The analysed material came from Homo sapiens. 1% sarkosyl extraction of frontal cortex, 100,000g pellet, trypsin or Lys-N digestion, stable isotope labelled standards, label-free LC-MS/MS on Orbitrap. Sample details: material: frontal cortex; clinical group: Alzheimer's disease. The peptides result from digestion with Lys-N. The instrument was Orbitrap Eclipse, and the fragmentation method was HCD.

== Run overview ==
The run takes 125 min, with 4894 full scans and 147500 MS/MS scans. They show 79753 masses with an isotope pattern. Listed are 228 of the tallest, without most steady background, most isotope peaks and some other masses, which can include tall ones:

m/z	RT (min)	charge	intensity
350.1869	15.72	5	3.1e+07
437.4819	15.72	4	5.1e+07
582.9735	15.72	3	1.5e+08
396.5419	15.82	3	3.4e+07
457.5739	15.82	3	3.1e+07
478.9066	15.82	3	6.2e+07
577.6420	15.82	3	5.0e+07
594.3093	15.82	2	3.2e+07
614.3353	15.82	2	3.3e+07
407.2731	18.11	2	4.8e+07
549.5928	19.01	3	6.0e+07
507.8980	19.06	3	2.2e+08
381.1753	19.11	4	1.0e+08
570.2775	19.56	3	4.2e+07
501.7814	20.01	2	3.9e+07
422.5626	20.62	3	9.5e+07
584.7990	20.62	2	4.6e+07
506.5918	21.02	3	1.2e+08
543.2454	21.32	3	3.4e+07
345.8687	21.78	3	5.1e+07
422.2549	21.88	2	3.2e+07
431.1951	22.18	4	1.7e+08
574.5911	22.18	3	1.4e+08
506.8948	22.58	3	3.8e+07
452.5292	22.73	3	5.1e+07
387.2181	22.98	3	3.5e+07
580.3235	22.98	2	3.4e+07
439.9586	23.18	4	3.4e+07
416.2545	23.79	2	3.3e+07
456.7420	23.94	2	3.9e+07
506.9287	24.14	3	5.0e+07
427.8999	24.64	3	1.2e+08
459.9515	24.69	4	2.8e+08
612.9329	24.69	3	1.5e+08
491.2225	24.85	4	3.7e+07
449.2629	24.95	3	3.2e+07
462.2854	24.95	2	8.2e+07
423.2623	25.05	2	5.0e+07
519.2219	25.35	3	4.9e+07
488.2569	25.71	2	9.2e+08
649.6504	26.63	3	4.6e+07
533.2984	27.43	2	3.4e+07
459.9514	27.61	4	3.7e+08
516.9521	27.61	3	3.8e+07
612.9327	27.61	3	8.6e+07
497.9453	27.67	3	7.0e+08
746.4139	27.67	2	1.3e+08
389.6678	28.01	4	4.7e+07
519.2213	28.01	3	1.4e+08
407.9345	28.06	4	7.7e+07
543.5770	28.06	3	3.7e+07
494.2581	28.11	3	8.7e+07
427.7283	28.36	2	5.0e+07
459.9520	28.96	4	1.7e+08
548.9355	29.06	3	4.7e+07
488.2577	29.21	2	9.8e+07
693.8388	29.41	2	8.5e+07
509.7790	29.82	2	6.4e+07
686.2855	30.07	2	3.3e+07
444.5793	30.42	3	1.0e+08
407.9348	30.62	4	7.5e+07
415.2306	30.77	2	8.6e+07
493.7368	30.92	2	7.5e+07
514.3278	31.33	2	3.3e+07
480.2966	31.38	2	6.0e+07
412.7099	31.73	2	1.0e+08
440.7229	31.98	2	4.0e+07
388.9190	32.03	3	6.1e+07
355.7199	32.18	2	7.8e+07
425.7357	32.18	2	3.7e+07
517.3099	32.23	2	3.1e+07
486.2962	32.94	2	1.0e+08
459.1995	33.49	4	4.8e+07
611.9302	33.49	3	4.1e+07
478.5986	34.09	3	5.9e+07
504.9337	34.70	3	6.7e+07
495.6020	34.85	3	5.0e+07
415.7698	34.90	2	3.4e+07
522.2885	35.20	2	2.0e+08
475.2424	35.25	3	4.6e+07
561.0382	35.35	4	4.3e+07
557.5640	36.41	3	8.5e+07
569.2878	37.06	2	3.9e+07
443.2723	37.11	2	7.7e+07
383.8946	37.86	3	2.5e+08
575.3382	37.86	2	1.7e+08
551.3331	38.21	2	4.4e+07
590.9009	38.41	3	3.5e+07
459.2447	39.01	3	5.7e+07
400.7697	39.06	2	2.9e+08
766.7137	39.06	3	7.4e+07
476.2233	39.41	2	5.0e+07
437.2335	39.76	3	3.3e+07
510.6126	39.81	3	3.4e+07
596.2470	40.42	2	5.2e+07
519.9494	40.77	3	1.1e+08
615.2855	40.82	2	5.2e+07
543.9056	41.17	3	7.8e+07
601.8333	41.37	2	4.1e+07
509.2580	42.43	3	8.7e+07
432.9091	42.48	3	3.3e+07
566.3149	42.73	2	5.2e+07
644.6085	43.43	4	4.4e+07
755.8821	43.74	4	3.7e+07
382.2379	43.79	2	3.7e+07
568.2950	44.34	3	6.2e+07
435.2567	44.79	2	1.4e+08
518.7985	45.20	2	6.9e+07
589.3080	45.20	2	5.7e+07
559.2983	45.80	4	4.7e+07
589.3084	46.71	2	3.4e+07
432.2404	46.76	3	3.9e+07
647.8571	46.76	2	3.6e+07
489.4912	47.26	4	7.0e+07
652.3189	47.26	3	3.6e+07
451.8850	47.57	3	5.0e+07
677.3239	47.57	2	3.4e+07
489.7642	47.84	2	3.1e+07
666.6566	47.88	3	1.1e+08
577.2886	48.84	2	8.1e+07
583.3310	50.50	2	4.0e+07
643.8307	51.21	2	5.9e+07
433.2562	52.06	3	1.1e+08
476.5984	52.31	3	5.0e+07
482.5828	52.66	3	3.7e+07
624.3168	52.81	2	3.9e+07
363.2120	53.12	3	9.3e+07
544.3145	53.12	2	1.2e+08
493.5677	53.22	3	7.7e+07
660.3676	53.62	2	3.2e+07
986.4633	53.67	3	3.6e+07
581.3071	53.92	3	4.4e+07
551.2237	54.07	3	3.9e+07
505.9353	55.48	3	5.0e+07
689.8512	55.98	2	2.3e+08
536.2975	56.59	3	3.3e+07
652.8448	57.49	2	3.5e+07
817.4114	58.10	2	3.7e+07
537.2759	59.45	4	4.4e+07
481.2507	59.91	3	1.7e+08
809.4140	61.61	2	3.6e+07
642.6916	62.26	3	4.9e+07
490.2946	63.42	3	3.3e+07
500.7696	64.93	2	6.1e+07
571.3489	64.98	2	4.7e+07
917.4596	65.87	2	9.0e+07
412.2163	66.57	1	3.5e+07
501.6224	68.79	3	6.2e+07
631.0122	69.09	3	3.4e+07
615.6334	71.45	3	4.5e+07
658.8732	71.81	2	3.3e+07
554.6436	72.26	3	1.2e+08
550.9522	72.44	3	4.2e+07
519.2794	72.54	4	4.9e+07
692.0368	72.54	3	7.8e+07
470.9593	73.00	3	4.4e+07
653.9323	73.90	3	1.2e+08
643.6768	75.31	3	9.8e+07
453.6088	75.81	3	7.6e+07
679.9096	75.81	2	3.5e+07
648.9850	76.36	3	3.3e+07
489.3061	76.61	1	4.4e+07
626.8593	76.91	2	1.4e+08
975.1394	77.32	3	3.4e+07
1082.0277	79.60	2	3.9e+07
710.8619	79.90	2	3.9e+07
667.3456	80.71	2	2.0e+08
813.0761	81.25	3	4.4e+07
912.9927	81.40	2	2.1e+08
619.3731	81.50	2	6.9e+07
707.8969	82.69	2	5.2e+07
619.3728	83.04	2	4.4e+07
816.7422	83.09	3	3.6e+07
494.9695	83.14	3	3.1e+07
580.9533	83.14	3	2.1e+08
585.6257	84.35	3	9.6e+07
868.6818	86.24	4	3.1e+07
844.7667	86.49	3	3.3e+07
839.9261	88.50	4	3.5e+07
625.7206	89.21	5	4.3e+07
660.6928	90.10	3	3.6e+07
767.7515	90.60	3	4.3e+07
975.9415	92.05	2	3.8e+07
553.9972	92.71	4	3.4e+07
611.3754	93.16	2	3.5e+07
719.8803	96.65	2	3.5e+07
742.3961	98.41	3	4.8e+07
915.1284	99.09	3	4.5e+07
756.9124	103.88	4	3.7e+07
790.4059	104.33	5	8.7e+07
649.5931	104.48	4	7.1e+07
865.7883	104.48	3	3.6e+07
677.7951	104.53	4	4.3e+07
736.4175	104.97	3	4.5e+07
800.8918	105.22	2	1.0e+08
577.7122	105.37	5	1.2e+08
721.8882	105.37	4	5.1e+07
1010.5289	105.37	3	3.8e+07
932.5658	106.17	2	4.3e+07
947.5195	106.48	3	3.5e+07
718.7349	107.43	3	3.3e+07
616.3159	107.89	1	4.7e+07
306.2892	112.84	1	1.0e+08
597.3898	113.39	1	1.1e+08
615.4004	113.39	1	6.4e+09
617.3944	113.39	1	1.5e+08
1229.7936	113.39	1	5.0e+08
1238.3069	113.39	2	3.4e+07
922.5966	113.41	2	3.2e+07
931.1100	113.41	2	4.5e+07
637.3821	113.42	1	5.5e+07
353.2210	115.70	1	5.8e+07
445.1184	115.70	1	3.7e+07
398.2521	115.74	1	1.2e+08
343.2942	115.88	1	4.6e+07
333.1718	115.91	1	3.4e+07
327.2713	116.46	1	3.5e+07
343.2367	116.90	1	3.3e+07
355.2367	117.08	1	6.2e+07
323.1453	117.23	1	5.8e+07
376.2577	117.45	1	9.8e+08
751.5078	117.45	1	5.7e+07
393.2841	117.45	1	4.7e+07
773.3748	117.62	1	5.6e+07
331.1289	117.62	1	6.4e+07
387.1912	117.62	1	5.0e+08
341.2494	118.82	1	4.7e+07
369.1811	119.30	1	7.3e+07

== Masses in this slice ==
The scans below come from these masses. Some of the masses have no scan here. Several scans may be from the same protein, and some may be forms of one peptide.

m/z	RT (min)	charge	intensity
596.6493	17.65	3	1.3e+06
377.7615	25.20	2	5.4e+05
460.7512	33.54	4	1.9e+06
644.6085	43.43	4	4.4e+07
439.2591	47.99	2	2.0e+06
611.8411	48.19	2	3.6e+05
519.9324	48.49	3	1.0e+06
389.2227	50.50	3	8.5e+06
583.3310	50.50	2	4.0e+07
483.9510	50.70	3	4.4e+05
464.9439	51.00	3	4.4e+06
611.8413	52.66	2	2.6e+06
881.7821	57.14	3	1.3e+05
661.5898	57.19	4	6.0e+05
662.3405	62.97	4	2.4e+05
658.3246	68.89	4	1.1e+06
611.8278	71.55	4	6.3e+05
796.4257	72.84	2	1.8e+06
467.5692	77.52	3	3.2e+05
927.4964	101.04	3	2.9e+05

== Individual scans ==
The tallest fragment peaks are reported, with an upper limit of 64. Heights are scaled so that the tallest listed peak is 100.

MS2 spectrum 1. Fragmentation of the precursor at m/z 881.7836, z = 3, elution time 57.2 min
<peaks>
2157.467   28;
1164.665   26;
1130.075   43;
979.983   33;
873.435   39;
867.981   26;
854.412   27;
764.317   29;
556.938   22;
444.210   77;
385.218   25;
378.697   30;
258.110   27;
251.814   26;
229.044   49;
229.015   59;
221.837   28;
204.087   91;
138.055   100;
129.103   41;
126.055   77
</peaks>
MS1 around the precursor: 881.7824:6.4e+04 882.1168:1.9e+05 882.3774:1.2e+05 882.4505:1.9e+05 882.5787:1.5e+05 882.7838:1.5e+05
Fragment matches:
y4	444.210
y21++	1130.075
b3 +KQQ	385.218
b16++	873.435
b18++ +NV	979.983
y2-H2O	258.110
What it could be:
1. KQQPEPASELGHSLNENVLKPAQE (confidence 60%)
From: Isoform 2 of ADP-ribosylation factor GTPase-activating protein 1 (ARFGAP1, Q8N6T3-2), if the peptide is right

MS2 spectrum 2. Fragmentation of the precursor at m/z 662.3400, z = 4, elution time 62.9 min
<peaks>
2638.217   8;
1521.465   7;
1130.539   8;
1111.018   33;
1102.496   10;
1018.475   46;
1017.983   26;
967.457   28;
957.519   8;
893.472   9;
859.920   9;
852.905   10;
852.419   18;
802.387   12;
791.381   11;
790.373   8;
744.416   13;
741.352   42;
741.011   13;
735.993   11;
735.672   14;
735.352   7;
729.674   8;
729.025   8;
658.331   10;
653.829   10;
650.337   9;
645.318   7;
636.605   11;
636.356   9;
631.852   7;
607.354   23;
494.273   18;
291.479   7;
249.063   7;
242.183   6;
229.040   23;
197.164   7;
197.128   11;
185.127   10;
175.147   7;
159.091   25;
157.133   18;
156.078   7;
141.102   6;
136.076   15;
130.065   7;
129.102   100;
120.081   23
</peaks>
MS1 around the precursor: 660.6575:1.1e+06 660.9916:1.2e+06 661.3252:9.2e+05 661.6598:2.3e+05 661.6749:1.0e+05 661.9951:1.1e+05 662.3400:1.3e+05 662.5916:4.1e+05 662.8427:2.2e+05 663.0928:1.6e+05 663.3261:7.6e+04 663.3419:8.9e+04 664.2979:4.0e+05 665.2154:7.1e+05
Fragment matches:
y4	494.273
y5 +I	607.354
y6 +H	744.416
y14++	852.419
y16++ +TE	967.457
y16+++	645.318
y17++ +T	1017.983
y18++ +W	1111.018
y18+++	741.011
y20+++ +AI	802.387
b2 +KI	242.183
y18-NH3++	1102.496
immonium Y	136.076
immonium W	159.091
What it could be:
1. KIAIWTTEC[Carbamidomethyl]ENREAVTHIGRVY (confidence 90%)
From: Eukaryotic translation initiation factor 4E (EIF4E, P06730)

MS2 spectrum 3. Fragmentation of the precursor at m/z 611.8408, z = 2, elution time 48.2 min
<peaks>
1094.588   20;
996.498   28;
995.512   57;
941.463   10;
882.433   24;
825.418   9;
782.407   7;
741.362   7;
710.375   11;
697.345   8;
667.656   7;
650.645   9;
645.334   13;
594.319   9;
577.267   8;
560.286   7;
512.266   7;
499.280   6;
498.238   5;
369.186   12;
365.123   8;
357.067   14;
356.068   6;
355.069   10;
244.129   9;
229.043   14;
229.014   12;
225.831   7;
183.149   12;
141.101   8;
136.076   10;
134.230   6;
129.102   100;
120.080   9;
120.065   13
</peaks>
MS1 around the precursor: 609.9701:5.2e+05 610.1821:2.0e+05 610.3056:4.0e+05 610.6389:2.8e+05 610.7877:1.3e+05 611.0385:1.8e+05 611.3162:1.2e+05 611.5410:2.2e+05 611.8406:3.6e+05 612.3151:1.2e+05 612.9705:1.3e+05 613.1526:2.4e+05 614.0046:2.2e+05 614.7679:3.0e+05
Fragment matches:
y3 +VH[Carbamidomethyl]G	369.186
y4 +E	498.238
y6 +VI	710.375
y7 +D	825.418
y8 +G	882.433
y9 +L	995.512
y10 +V	1094.588
What it could be:
1. KVLGDVIEVH[Carbamidomethyl]G (confidence 70%)
From: Alpha-crystallin B chain (CRYAB, P02511), if the peptide is right

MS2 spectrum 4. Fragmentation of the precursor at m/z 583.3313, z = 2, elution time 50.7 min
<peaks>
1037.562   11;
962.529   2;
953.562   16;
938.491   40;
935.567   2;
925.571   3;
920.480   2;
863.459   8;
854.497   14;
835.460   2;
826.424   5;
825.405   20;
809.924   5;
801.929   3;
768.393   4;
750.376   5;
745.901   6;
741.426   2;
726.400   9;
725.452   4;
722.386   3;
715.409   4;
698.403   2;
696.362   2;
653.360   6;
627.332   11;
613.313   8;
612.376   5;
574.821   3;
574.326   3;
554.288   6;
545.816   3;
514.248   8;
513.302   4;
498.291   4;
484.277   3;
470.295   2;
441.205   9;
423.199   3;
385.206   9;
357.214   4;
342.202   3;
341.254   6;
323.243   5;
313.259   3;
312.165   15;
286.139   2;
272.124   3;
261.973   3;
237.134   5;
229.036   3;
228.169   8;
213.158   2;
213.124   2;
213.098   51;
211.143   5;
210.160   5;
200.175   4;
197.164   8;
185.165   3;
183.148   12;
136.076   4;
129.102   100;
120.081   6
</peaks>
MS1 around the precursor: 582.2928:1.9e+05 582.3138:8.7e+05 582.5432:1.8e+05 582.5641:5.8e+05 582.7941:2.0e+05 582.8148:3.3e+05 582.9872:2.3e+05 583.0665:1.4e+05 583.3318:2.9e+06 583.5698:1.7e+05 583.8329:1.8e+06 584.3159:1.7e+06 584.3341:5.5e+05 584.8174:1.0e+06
Fragment matches:
y2 +HG	213.098
y3 +V	312.165
y4 +E	441.205
y5 +I	554.288
y6 +V	653.360
y7 +D	768.393
y8 +G	825.405
y9 +L	938.491
y10 +V	1037.562
b2 +KV	228.169
b3 +L	341.254
b5 +GD	513.302
b6 +V	612.376
b7 +I	725.452
b8 +E	854.497
b9 +V	953.562
b10++ +H	545.816
y4-H2O	423.199
y7-H2O	750.376
y9-H2O	920.480
b2-H2O	210.160
b2-NH3	211.143
b3-H2O	323.243
b9-H2O	935.567
a2	200.175
a3	313.259
a9	925.571
precursor-H2O++	574.326
precursor-NH3++	574.821
int(VL-CO)	185.165
int(VL)	213.158
int(VH)	237.134
int(GDV)	272.124
int(LGD)	286.139
int(VIE)	342.202
int(VLGD)	385.206
What it could be:
1. KVLGDVIEVHG (confidence 99%)
From: Alpha-crystallin B chain (CRYAB, P02511)

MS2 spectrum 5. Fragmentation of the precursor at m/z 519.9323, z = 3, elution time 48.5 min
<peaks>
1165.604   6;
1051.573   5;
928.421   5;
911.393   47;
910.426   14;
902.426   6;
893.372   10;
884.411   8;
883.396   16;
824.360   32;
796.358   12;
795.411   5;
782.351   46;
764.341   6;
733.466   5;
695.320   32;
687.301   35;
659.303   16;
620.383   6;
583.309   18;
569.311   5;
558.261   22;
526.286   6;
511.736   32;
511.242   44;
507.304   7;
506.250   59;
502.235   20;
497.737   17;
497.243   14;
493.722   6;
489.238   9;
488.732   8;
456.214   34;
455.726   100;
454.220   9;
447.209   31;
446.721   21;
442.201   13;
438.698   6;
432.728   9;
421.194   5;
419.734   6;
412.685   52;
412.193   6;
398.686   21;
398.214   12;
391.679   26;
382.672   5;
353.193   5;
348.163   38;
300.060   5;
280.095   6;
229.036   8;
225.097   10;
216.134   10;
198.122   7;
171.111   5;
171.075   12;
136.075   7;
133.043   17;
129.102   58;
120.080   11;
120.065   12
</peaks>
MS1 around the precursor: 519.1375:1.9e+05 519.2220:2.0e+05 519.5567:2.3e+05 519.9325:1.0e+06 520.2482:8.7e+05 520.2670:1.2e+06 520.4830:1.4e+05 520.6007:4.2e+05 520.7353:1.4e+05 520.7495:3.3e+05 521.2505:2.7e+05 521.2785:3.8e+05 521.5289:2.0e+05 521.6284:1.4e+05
Fragment matches:
y1 +T	120.065
y2 +C[Carbamidomethyl]	280.095
b4	507.304
b5 +I	620.383
b6 +L	733.466
b9 +C[Carbamidomethyl]TG	1051.573
b9++	526.286
b10 +N	1165.604
b10++	583.309
immonium C(cam)	133.043
What it could be:
1. KIQHILC[Carbamidomethyl]TGNLC[Carbamidomethyl]T (confidence 90%)
From: Vacuolar protein sorting-associated protein 29 (VPS29, Q9UBQ0)

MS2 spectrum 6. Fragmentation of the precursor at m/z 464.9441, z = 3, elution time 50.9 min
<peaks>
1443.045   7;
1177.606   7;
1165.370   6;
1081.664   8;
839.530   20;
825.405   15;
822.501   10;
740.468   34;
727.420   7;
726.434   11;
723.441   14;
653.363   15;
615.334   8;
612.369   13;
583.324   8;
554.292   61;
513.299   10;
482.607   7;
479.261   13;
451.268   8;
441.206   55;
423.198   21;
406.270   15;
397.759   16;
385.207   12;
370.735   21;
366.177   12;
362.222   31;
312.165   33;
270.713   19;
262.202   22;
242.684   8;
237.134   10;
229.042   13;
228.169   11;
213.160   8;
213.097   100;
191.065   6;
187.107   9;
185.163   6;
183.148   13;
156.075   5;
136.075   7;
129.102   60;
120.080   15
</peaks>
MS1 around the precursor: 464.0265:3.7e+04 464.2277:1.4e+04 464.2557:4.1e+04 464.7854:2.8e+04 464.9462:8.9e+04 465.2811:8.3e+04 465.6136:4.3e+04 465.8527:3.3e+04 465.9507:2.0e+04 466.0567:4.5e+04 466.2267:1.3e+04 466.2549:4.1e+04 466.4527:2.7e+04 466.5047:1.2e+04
Relative to scan 4, this peptide measures about 227.16 Da heavier. Recurring here: scan 4's b2, y2, y3, y4, y5, y6 and y8. Moved by the same mass: scan 4's b5 to 740.468 (b7 here), b6 to 839.530 (b8 here), b8 to 1081.664 (b10 here).
Fragment matches:
y2 +HG	213.097
y3 +V	312.165
y4 +E	441.206
y5 +I	554.292
y6 +V	653.363
y8 +GD	825.405
y11++ +KVL	583.324
b2 +KV	228.169
b7	740.468
b7++	370.735
b8 +V	839.530
b10 +IE	1081.664
y4-H2O	423.198
b7-NH3	723.441
b7-NH3++	362.222
b8-NH3	822.501
int(VL-CO)	185.163
int(VL)	213.160
int(VH)	237.134
int(EVH)	366.177
int(VLGD)	385.207
int(IEVH)	479.261
What it could be:
1. KVKVLGDVIEVHG (confidence 99%)
From: Alpha-crystallin B chain (CRYAB, P02511)

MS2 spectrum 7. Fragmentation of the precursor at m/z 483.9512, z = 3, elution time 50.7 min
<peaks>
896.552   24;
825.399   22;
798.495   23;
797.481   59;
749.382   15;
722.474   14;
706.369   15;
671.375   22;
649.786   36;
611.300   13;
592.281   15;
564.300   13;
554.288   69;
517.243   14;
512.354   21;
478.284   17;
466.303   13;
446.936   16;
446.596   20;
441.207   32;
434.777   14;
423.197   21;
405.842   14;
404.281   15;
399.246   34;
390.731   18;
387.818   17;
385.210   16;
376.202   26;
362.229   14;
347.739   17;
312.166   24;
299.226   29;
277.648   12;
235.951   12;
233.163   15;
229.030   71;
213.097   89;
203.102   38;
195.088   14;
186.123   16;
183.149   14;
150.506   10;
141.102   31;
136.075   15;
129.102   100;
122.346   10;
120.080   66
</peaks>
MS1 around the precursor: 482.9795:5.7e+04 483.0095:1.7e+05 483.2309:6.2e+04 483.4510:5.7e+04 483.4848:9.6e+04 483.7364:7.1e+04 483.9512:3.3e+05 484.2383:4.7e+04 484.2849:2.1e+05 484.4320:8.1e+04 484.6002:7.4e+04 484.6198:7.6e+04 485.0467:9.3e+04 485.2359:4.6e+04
Fragment matches:
y2 +HG	213.097
y3 +V	312.166
y4 +E	441.207
y5 +I	554.288
y5++	277.648
y8 +GDV	825.399
b4	512.354
b7 +LGD	797.481
b7++	399.246
b8 +V	896.552
y2-H2O	195.088
y4-H2O	423.197
b7-NH3++	390.731
What it could be:
1. KVK[Carbamidomethyl]VLGDVIEVHG (confidence 40%)
2. [Carbamidomethyl]-KVKVLGDVIEVHG (confidence 15%)
3. K[Carbamidomethyl]VKVLGDVIEVHG (confidence 15%)
From: Alpha-crystallin B chain (CRYAB, P02511), if the peptide is right

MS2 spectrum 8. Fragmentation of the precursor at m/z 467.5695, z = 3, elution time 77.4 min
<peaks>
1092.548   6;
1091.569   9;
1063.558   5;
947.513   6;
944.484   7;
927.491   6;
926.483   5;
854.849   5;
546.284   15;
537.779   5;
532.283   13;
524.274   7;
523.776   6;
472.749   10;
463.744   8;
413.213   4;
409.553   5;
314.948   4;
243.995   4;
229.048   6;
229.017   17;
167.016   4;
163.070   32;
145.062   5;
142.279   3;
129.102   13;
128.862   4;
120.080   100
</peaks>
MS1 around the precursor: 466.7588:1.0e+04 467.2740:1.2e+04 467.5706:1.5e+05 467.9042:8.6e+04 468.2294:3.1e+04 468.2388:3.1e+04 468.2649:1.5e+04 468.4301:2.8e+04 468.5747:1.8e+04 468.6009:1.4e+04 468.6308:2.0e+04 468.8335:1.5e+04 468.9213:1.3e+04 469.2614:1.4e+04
Fragment matches:
y2 +SG	163.070
b8	944.484
b8++	472.749
b9 +F	1091.569
b9++	546.284
y2-H2O	145.062
b8-H2O	926.483
b8-H2O++	463.744
b9-NH3++	537.779
a9	1063.558
immonium F	120.080
b8-H2O isotope	927.491
What it could be:
1. KGWRDVTTFFSG (confidence 90%)
From: Isoform 2 of ADP-ribosylation factor GTPase-activating protein 1 (ARFGAP1, Q8N6T3-2) (or a close relative)

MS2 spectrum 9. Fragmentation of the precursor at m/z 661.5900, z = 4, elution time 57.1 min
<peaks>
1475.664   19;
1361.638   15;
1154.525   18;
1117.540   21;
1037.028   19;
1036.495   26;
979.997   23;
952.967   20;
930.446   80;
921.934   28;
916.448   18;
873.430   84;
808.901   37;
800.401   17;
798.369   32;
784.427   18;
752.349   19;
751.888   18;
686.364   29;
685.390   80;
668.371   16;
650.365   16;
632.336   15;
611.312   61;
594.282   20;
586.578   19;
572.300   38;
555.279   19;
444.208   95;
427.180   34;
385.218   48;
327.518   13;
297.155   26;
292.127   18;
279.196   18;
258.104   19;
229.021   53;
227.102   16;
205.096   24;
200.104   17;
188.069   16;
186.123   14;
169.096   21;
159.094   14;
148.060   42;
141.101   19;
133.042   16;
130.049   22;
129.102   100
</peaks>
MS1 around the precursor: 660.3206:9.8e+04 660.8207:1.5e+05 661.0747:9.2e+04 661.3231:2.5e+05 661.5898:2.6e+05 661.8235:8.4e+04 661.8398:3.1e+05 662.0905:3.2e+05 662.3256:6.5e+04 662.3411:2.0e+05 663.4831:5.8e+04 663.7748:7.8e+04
Fragment matches:
y1 +E	148.060
y4 +PAQ	444.208
y5 +K	572.300
y6 +L	685.390
b3 +KQQ	385.218
b5 +PE	611.312
b14++	751.888
b15++ +N	808.901
b16++ +E	873.430
b17++ +N	930.446
b18++ +V	979.997
y1-H2O	130.049
y2-H2O	258.104
y4-NH3	427.180
y5-NH3	555.279
y6-NH3	668.371
b5-NH3	594.282
b5-H2O++	297.155
b15-NH3++	800.401
b17-NH3++	921.934
int(PA-CO)	141.101
int(PA)	169.096
int(AQ)	200.104
int(PE)	227.102
What it could be:
1. KQQPEPASELGHSLNENVLKPAQE (confidence 90%)
From: Isoform 2 of ADP-ribosylation factor GTPase-activating protein 1 (ARFGAP1, Q8N6T3-2)

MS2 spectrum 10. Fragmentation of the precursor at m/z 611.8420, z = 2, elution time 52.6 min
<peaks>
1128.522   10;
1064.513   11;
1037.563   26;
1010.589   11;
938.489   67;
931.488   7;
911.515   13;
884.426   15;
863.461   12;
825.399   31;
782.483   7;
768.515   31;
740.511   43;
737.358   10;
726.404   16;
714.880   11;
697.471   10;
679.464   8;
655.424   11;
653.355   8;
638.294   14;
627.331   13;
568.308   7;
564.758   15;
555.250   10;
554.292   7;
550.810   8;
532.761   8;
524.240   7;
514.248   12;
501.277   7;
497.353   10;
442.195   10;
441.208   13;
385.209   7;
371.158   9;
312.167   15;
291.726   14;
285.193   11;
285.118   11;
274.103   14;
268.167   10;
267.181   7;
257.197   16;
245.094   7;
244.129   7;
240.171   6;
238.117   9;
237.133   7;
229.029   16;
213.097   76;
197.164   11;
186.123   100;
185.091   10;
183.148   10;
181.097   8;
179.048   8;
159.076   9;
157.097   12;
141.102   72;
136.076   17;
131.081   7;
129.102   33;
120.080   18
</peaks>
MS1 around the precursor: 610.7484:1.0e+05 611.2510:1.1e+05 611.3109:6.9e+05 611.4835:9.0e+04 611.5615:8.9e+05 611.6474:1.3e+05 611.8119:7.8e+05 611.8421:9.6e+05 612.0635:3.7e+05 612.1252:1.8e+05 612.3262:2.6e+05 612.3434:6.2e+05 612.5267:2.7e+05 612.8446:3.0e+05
Compared with scan 4, the neutral mass is about 57.02 Da heavier. Shared peaks include that scan's y2, y3, y4, y5, y6, y8, y9 and y10. Moved by the same mass: scan 4's b2 to 285.193, b7 to 782.483, b8 to 911.515, b9 to 1010.589.
Fragment matches:
y2 +HG	213.097
y3 +V	312.167
y4 +E	441.208
y5 +I	554.292
y6 +V	653.355
y8 +GD	825.399
y9 +L	938.489
y10 +V	1037.563
b1 +[Carbamidomethyl]-K	186.123
b2 +V	285.193
b7	782.483
b8 +E	911.515
b9 +V	1010.589
b2-H2O	267.181
b2-NH3	268.167
a2	257.197
int(VLGD)	385.209
What it could be:
1. [Carbamidomethyl]-KVLGDVIEVHG (confidence 60%)
2. K[Carbamidomethyl]VLGDVIEVHG (confidence 25%)
From: Alpha-crystallin B chain (CRYAB, P02511)

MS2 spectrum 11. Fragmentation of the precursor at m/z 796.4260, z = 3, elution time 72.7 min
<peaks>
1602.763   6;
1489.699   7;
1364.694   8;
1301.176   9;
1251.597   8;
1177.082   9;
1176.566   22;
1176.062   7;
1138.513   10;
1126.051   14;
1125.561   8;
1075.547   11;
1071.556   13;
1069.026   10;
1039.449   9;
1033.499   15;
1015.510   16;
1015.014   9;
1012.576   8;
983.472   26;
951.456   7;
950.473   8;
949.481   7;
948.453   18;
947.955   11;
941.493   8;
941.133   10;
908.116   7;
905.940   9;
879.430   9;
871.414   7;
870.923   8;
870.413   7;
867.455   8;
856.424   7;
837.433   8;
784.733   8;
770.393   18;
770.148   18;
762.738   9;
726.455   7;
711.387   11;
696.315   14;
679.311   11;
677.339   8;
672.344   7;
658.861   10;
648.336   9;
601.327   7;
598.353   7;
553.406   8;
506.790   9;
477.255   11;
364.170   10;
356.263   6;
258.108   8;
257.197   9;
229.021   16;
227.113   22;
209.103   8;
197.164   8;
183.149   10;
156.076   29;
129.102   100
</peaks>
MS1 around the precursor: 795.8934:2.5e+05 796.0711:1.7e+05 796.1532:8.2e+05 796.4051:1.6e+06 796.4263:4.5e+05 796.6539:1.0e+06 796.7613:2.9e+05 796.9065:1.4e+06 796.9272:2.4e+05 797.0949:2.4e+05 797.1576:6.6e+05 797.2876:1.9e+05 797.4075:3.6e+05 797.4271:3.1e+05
Fragment matches:
b9	1075.547
b14++	837.433
b16++ +PE	950.473
b17++ +E	1015.014
b18++ +L	1071.556
b12-H2O++	711.387
b16-H2O++	941.493
b17++ isotope	1015.510
What it could be:
1. KDRFSVNLDVKHFSPEELKV (confidence 90%)
From: Alpha-crystallin B chain (CRYAB, P02511)

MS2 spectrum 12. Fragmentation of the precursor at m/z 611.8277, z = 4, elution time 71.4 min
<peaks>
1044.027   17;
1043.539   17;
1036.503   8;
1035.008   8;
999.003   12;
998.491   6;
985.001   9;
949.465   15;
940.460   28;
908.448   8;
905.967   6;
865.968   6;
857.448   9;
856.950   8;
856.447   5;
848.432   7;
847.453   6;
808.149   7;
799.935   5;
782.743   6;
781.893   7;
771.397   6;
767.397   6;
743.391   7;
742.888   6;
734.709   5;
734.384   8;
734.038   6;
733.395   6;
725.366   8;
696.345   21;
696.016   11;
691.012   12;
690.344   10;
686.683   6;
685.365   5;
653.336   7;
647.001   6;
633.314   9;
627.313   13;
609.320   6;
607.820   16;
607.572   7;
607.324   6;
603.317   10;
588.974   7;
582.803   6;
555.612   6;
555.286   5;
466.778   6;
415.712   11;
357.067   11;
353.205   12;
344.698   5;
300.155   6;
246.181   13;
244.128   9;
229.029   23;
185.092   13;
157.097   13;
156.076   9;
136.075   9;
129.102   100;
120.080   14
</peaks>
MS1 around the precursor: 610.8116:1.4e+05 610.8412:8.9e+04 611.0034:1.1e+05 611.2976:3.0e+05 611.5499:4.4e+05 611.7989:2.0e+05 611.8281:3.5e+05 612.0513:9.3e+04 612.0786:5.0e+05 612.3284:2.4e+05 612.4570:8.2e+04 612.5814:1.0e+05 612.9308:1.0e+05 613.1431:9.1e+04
Fragment matches:
y2 +KV	246.181
y11++	685.365
y12++ +D	742.888
y14++ +NL	856.447
y18+++	734.384
b2 +KD	244.128
b6	733.395
b7 +N	847.453
b14++	865.968
b17++ +PEE	1043.539
b17+++	696.016
b7-NH3++	415.712
b14-H2O++	856.950
b14-NH3++	857.448
b15-NH3++	905.967
b17-NH3++	1035.008
precursor-H2O++++	607.324
precursor-NH3++++	607.572
immonium F	120.080
precursor-NH3++++ isotope	607.820
b17+++ isotope	696.345
y12++ isotope	743.391
What it could be:
1. KDRFSVNLDVKH[Carbamidomethyl]FSPEELKV (confidence 10%)
2. KDRFSVNLDVKHFSPEE[Carbamidomethyl]LKV (confidence 5%)
3. KDRFSVNLDVKHFSPE[Carbamidomethyl]ELKV (confidence 5%)
4. KDRFSVNLD[Carbamidomethyl]VKHFSPEELKV (confidence 5%)
From: Alpha-crystallin B chain (CRYAB, P02511), if the peptide is right

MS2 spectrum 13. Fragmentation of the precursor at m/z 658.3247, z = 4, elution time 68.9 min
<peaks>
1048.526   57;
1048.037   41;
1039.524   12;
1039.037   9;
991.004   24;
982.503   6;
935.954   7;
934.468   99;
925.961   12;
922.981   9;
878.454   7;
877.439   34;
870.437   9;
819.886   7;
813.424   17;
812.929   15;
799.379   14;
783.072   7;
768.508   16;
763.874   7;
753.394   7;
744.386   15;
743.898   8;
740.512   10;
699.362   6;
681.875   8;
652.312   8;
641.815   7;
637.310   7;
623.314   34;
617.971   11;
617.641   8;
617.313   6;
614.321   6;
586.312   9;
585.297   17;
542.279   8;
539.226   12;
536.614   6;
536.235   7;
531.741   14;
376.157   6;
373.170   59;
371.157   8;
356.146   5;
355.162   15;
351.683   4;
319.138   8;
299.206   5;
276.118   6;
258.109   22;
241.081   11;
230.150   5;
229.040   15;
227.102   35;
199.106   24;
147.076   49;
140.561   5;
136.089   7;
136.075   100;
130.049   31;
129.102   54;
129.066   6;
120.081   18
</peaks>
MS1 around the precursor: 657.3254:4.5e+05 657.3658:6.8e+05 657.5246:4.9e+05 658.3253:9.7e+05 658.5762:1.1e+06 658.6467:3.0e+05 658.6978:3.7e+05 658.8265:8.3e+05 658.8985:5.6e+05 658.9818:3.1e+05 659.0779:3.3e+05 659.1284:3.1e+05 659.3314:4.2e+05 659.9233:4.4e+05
Fragment matches:
y1 +Q	147.076
y2 +E	276.118
y3 +P	373.170
y4 +Y	536.235
b2 +KT	230.150
b6	586.312
b13++	681.875
b15++ +FD	812.929
b15+++	542.279
b16++ +E	877.439
b16+++	585.297
b17++ +N	934.468
b17+++	623.314
b18++ +L	991.004
b19++ +N	1048.037
y1-H2O	129.066
y1-NH3	130.049
y2-H2O	258.109
y3-H2O	355.162
y3-NH3	356.146
b17-NH3++	925.961
b18-NH3++	982.503
b19-H2O++	1039.037
b19-NH3++	1039.524
int(PE-CO)	199.106
int(PE)	227.102
immonium F	120.081
immonium Y	136.075
b15++ isotope	813.424
What it could be:
1. KTLAGDVHIVRGDFDENLNYPEQ (confidence 99%)
From: Vacuolar protein sorting-associated protein 29 (VPS29, Q9UBQ0)

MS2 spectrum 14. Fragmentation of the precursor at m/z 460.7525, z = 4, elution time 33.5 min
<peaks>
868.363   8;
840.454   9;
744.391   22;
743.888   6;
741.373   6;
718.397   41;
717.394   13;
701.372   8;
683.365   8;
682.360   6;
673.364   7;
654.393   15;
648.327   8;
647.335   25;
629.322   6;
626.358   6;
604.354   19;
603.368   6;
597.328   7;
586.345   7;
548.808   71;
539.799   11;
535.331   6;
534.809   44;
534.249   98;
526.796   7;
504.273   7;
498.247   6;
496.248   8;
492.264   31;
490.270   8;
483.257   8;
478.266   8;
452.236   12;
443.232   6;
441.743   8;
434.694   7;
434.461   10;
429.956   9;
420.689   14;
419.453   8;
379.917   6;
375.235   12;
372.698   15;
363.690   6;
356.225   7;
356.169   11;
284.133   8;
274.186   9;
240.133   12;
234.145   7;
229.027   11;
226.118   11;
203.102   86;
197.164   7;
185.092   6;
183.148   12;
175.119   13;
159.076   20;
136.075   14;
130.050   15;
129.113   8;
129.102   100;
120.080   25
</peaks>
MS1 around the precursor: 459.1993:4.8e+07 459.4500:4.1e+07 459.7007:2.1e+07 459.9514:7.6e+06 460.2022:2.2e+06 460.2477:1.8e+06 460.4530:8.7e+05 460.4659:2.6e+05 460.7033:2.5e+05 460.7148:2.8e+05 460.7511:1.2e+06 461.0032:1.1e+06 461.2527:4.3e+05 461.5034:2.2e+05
Fragment matches:
y4	534.249
y5 +I	647.335
y6 +P	744.391
y6++	372.698
b3 +KQV	356.225
b6 +SGP	597.328
b7++ +E	363.690
b8++ +R	441.743
b9++ +T	492.264
b10++ +I	548.808
y1-H2O	130.050
y5-H2O	629.322
y7-NH3	840.454
b2-NH3	240.133
b2-H2O++	120.080
b5-NH3	483.257
b10-H2O++	539.799
immonium R	129.113
What it could be:
1. KQVSGPERTIPITREE (confidence 99%)
From: Alpha-crystallin B chain (CRYAB, P02511)

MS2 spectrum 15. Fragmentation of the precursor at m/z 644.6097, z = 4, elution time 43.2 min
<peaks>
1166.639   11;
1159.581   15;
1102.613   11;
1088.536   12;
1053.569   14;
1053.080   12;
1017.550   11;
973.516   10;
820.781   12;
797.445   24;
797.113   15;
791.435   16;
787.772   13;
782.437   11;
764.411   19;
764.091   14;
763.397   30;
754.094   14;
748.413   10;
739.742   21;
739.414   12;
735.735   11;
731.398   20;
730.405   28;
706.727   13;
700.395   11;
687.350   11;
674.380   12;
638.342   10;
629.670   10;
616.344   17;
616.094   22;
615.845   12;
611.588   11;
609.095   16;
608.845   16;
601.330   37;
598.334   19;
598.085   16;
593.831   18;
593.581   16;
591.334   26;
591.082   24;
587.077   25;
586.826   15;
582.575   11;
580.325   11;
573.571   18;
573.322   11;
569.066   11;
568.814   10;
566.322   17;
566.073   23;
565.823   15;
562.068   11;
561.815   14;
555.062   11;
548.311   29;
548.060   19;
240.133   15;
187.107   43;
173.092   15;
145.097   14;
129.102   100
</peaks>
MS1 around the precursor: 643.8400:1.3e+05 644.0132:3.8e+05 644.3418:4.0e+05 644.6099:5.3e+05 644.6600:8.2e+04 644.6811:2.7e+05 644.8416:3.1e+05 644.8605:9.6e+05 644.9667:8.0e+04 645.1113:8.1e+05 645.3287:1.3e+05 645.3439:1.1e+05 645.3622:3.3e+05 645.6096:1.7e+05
Fragment matches:
y2 +AP	187.107
b14++	782.437
b19+++	706.727
b20+++ +V	739.742
b22+++ +TA	797.113
b23+++ +A	820.781
y14-H2O++	731.398
b2-NH3	240.133
b22+++ isotope	797.445
What it could be:
1. KQVSGPERTIPITREEKPAVTAAP (confidence 60%)
From: Alpha-crystallin B chain (CRYAB, P02511), if the peptide is right
Likely interfering peptide: KADC[Carbamidomethyl]LVPSEIR (2+), giving y5 601.330, b6 687.350, y6 700.395, y9 1088.536

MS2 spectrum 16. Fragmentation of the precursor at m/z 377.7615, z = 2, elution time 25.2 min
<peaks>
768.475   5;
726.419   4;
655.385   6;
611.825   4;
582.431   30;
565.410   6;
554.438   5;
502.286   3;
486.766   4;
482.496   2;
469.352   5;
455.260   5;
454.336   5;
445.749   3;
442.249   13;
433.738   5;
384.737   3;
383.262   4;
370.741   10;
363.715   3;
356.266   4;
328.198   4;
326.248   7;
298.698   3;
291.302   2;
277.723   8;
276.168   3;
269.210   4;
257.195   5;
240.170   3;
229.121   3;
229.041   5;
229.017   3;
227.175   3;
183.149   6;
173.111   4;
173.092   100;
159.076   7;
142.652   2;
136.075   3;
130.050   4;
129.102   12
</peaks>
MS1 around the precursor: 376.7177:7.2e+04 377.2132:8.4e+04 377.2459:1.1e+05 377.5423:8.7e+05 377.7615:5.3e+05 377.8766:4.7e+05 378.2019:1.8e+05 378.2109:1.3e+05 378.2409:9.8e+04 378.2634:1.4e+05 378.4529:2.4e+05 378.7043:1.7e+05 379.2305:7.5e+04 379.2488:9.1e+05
Fragment matches:
y2 +PG	173.092
b2 +KK	257.195
b5 +LLV	582.431
b2-NH3	240.170
b5-NH3	565.410
a5	554.438
int(LL)	227.175
int(KLLV)	454.336
What it could be:
1. KKLLVPG (confidence 50%)
2. KKVIIGP (confidence 15%)
From: Vacuolar protein sorting-associated protein 29 (VPS29, Q9UBQ0), if the peptide is right

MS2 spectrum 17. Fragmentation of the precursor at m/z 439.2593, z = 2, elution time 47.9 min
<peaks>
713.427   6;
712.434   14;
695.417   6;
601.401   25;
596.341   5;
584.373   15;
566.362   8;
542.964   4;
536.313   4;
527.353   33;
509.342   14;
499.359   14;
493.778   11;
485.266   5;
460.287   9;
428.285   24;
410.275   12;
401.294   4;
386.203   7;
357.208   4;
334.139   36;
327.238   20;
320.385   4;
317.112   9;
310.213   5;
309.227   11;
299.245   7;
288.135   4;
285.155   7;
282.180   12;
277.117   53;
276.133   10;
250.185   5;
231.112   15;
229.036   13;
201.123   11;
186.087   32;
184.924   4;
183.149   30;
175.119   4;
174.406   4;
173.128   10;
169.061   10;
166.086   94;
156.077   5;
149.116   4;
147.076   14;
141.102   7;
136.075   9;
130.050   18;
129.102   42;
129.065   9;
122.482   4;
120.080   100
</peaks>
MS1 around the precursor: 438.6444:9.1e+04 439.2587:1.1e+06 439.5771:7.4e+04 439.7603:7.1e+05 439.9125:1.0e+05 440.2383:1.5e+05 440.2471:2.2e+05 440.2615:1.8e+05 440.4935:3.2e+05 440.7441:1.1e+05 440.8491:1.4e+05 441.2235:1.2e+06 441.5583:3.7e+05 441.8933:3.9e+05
Fragment matches:
y1 +F	166.086
b3 +KVV	327.238
b4 +T	428.285
b5 +V	527.353
b6 +G	584.373
b7 +Q	712.434
y2-H2O	276.133
y2-NH3	277.117
y3-NH3	334.139
b3-H2O	309.227
b3-NH3	310.213
b4-H2O	410.275
b5-H2O	509.342
b6-H2O	566.362
a3	299.245
a5	499.359
int(VT-CO)	173.128
int(GQ)	186.087
int(VT)	201.123
int(VGQ)	285.155
int(TVGQ)	386.203
immonium F	120.080
What it could be:
1. KVVTVGQF (confidence 99%)
From: Vacuolar protein sorting-associated protein 29 (VPS29, Q9UBQ0)

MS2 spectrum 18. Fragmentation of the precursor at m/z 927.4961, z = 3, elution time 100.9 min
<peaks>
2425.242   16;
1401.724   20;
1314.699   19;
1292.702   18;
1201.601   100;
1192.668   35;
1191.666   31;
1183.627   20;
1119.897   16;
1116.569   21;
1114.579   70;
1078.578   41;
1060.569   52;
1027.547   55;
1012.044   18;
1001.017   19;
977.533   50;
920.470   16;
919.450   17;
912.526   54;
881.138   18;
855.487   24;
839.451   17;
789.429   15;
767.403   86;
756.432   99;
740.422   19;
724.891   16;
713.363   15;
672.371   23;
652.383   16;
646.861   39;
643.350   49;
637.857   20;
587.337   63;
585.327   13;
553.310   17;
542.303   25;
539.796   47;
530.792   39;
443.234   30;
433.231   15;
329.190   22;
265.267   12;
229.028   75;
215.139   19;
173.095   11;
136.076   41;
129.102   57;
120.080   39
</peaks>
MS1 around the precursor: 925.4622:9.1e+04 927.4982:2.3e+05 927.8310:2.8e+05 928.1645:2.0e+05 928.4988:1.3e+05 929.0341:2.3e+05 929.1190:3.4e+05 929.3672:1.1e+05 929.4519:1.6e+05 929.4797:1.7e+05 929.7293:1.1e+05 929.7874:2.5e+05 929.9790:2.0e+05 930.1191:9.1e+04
Fragment matches:
y3 +GPR	329.190
y4 +N	443.234
y5 +V	542.303
y6 +T	643.350
y7 +L	756.432
y8 +V	855.487
y9 +G	912.526
y10 +D	1027.547
y11 +S	1114.579
y12 +S	1201.601
y13 +L	1314.699
y14 +S	1401.724
b5	553.310
b6 +V	652.383
b7 +D	767.403
b9 +PL	977.533
b10 +T	1078.578
b10++	539.796
b11 +I	1191.666
b12 +T	1292.702
b12++	646.861
b10-H2O	1060.569
b10-H2O++	530.792
b11-H2O++	587.337
b12-H2O++	637.857
b14-H2O++	724.891
int(LT)	215.139
b11 isotope	1192.668
What it could be:
1. RIPADVDPLTITSSLSSDGVLTVNGPR (confidence 99%)
From: Alpha-crystallin B chain (CRYAB, P02511)

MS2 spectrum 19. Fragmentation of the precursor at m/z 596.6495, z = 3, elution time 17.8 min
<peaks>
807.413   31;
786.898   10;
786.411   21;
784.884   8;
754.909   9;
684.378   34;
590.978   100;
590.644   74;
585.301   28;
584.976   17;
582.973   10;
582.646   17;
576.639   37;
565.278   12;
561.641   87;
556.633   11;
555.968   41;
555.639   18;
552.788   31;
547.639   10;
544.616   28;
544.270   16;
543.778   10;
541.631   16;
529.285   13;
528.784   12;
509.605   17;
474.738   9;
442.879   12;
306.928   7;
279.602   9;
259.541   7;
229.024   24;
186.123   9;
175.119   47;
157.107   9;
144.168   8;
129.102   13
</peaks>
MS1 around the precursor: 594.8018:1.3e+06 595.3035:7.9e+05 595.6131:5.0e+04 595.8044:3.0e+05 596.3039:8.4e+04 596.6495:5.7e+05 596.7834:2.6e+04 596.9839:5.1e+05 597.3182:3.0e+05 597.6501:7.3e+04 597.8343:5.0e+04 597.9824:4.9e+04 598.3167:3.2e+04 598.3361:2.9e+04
Fragment matches: none
What it could be: unassigned

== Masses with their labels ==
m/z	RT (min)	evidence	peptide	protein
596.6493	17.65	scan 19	unknown	-
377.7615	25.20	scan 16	KKLLVPG (only a guess)	VPS29, if the peptide is right
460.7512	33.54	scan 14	KQVSGPERTIPITREE	CRYAB
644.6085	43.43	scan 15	KQVSGPERTIPITREEKPAVTAAP (uncertain)	CRYAB, if the peptide is right
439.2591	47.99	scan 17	KVVTVGQF	VPS29
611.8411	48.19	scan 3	KVLGDVIEVH[Carbamidomethyl]G (uncertain)	CRYAB, if the peptide is right
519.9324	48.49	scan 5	KIQHILC[Carbamidomethyl]TGNLC[Carbamidomethyl]T	VPS29
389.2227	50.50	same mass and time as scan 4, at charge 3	KVLGDVIEVHG	CRYAB
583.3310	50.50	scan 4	KVLGDVIEVHG	CRYAB
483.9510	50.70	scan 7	KVK[Carbamidomethyl]VLGDVIEVHG (only a guess)	CRYAB, if the peptide is right
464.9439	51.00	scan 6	KVKVLGDVIEVHG	CRYAB
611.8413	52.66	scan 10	[Carbamidomethyl]-KVLGDVIEVHG (site uncertain)	CRYAB
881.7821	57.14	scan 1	KQQPEPASELGHSLNENVLKPAQE (uncertain)	ARFGAP1, if the peptide is right
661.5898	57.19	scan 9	KQQPEPASELGHSLNENVLKPAQE	ARFGAP1
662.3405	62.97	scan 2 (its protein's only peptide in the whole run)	KIAIWTTEC[Carbamidomethyl]ENREAVTHIGRVY	EIF4E (rests on one peptide)
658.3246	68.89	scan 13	KTLAGDVHIVRGDFDENLNYPEQ	VPS29
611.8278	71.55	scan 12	KDRFSVNLDVKH[Carbamidomethyl]FSPEELKV (only a guess)	CRYAB, if the peptide is right
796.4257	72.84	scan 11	KDRFSVNLDVKHFSPEELKV	CRYAB
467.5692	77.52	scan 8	KGWRDVTTFFSG	ARFGAP1 (or a close relative)
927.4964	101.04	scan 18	RIPADVDPLTITSSLSSDGVLTVNGPR	CRYAB

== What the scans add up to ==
- Scans 4, 6, 10, 11, 14 and 18: 5 peptides of Alpha-crystallin B chain (CRYAB, P02511). These scans cover residues 72-102 and 123-165 of its 175 residues. Scans 3, 7, 12 and 15 may belong here too.
- Scans 5, 13 and 17: 3 peptides of Vacuolar protein sorting-associated protein 29 (VPS29, Q9UBQ0). These scans cover residues 30-42 and 50-80 of its 182 residues. Scan 16 may belong here too.
- Scans 8 and 9: 2 peptides of Isoform 2 of ADP-ribosylation factor GTPase-activating protein 1 (ARFGAP1, Q8N6T3-2). These scans cover residues 244-267 and 293-304 of its 414 residues. 1 of the peptides could also come from a close relative. Scan 1 may belong here too.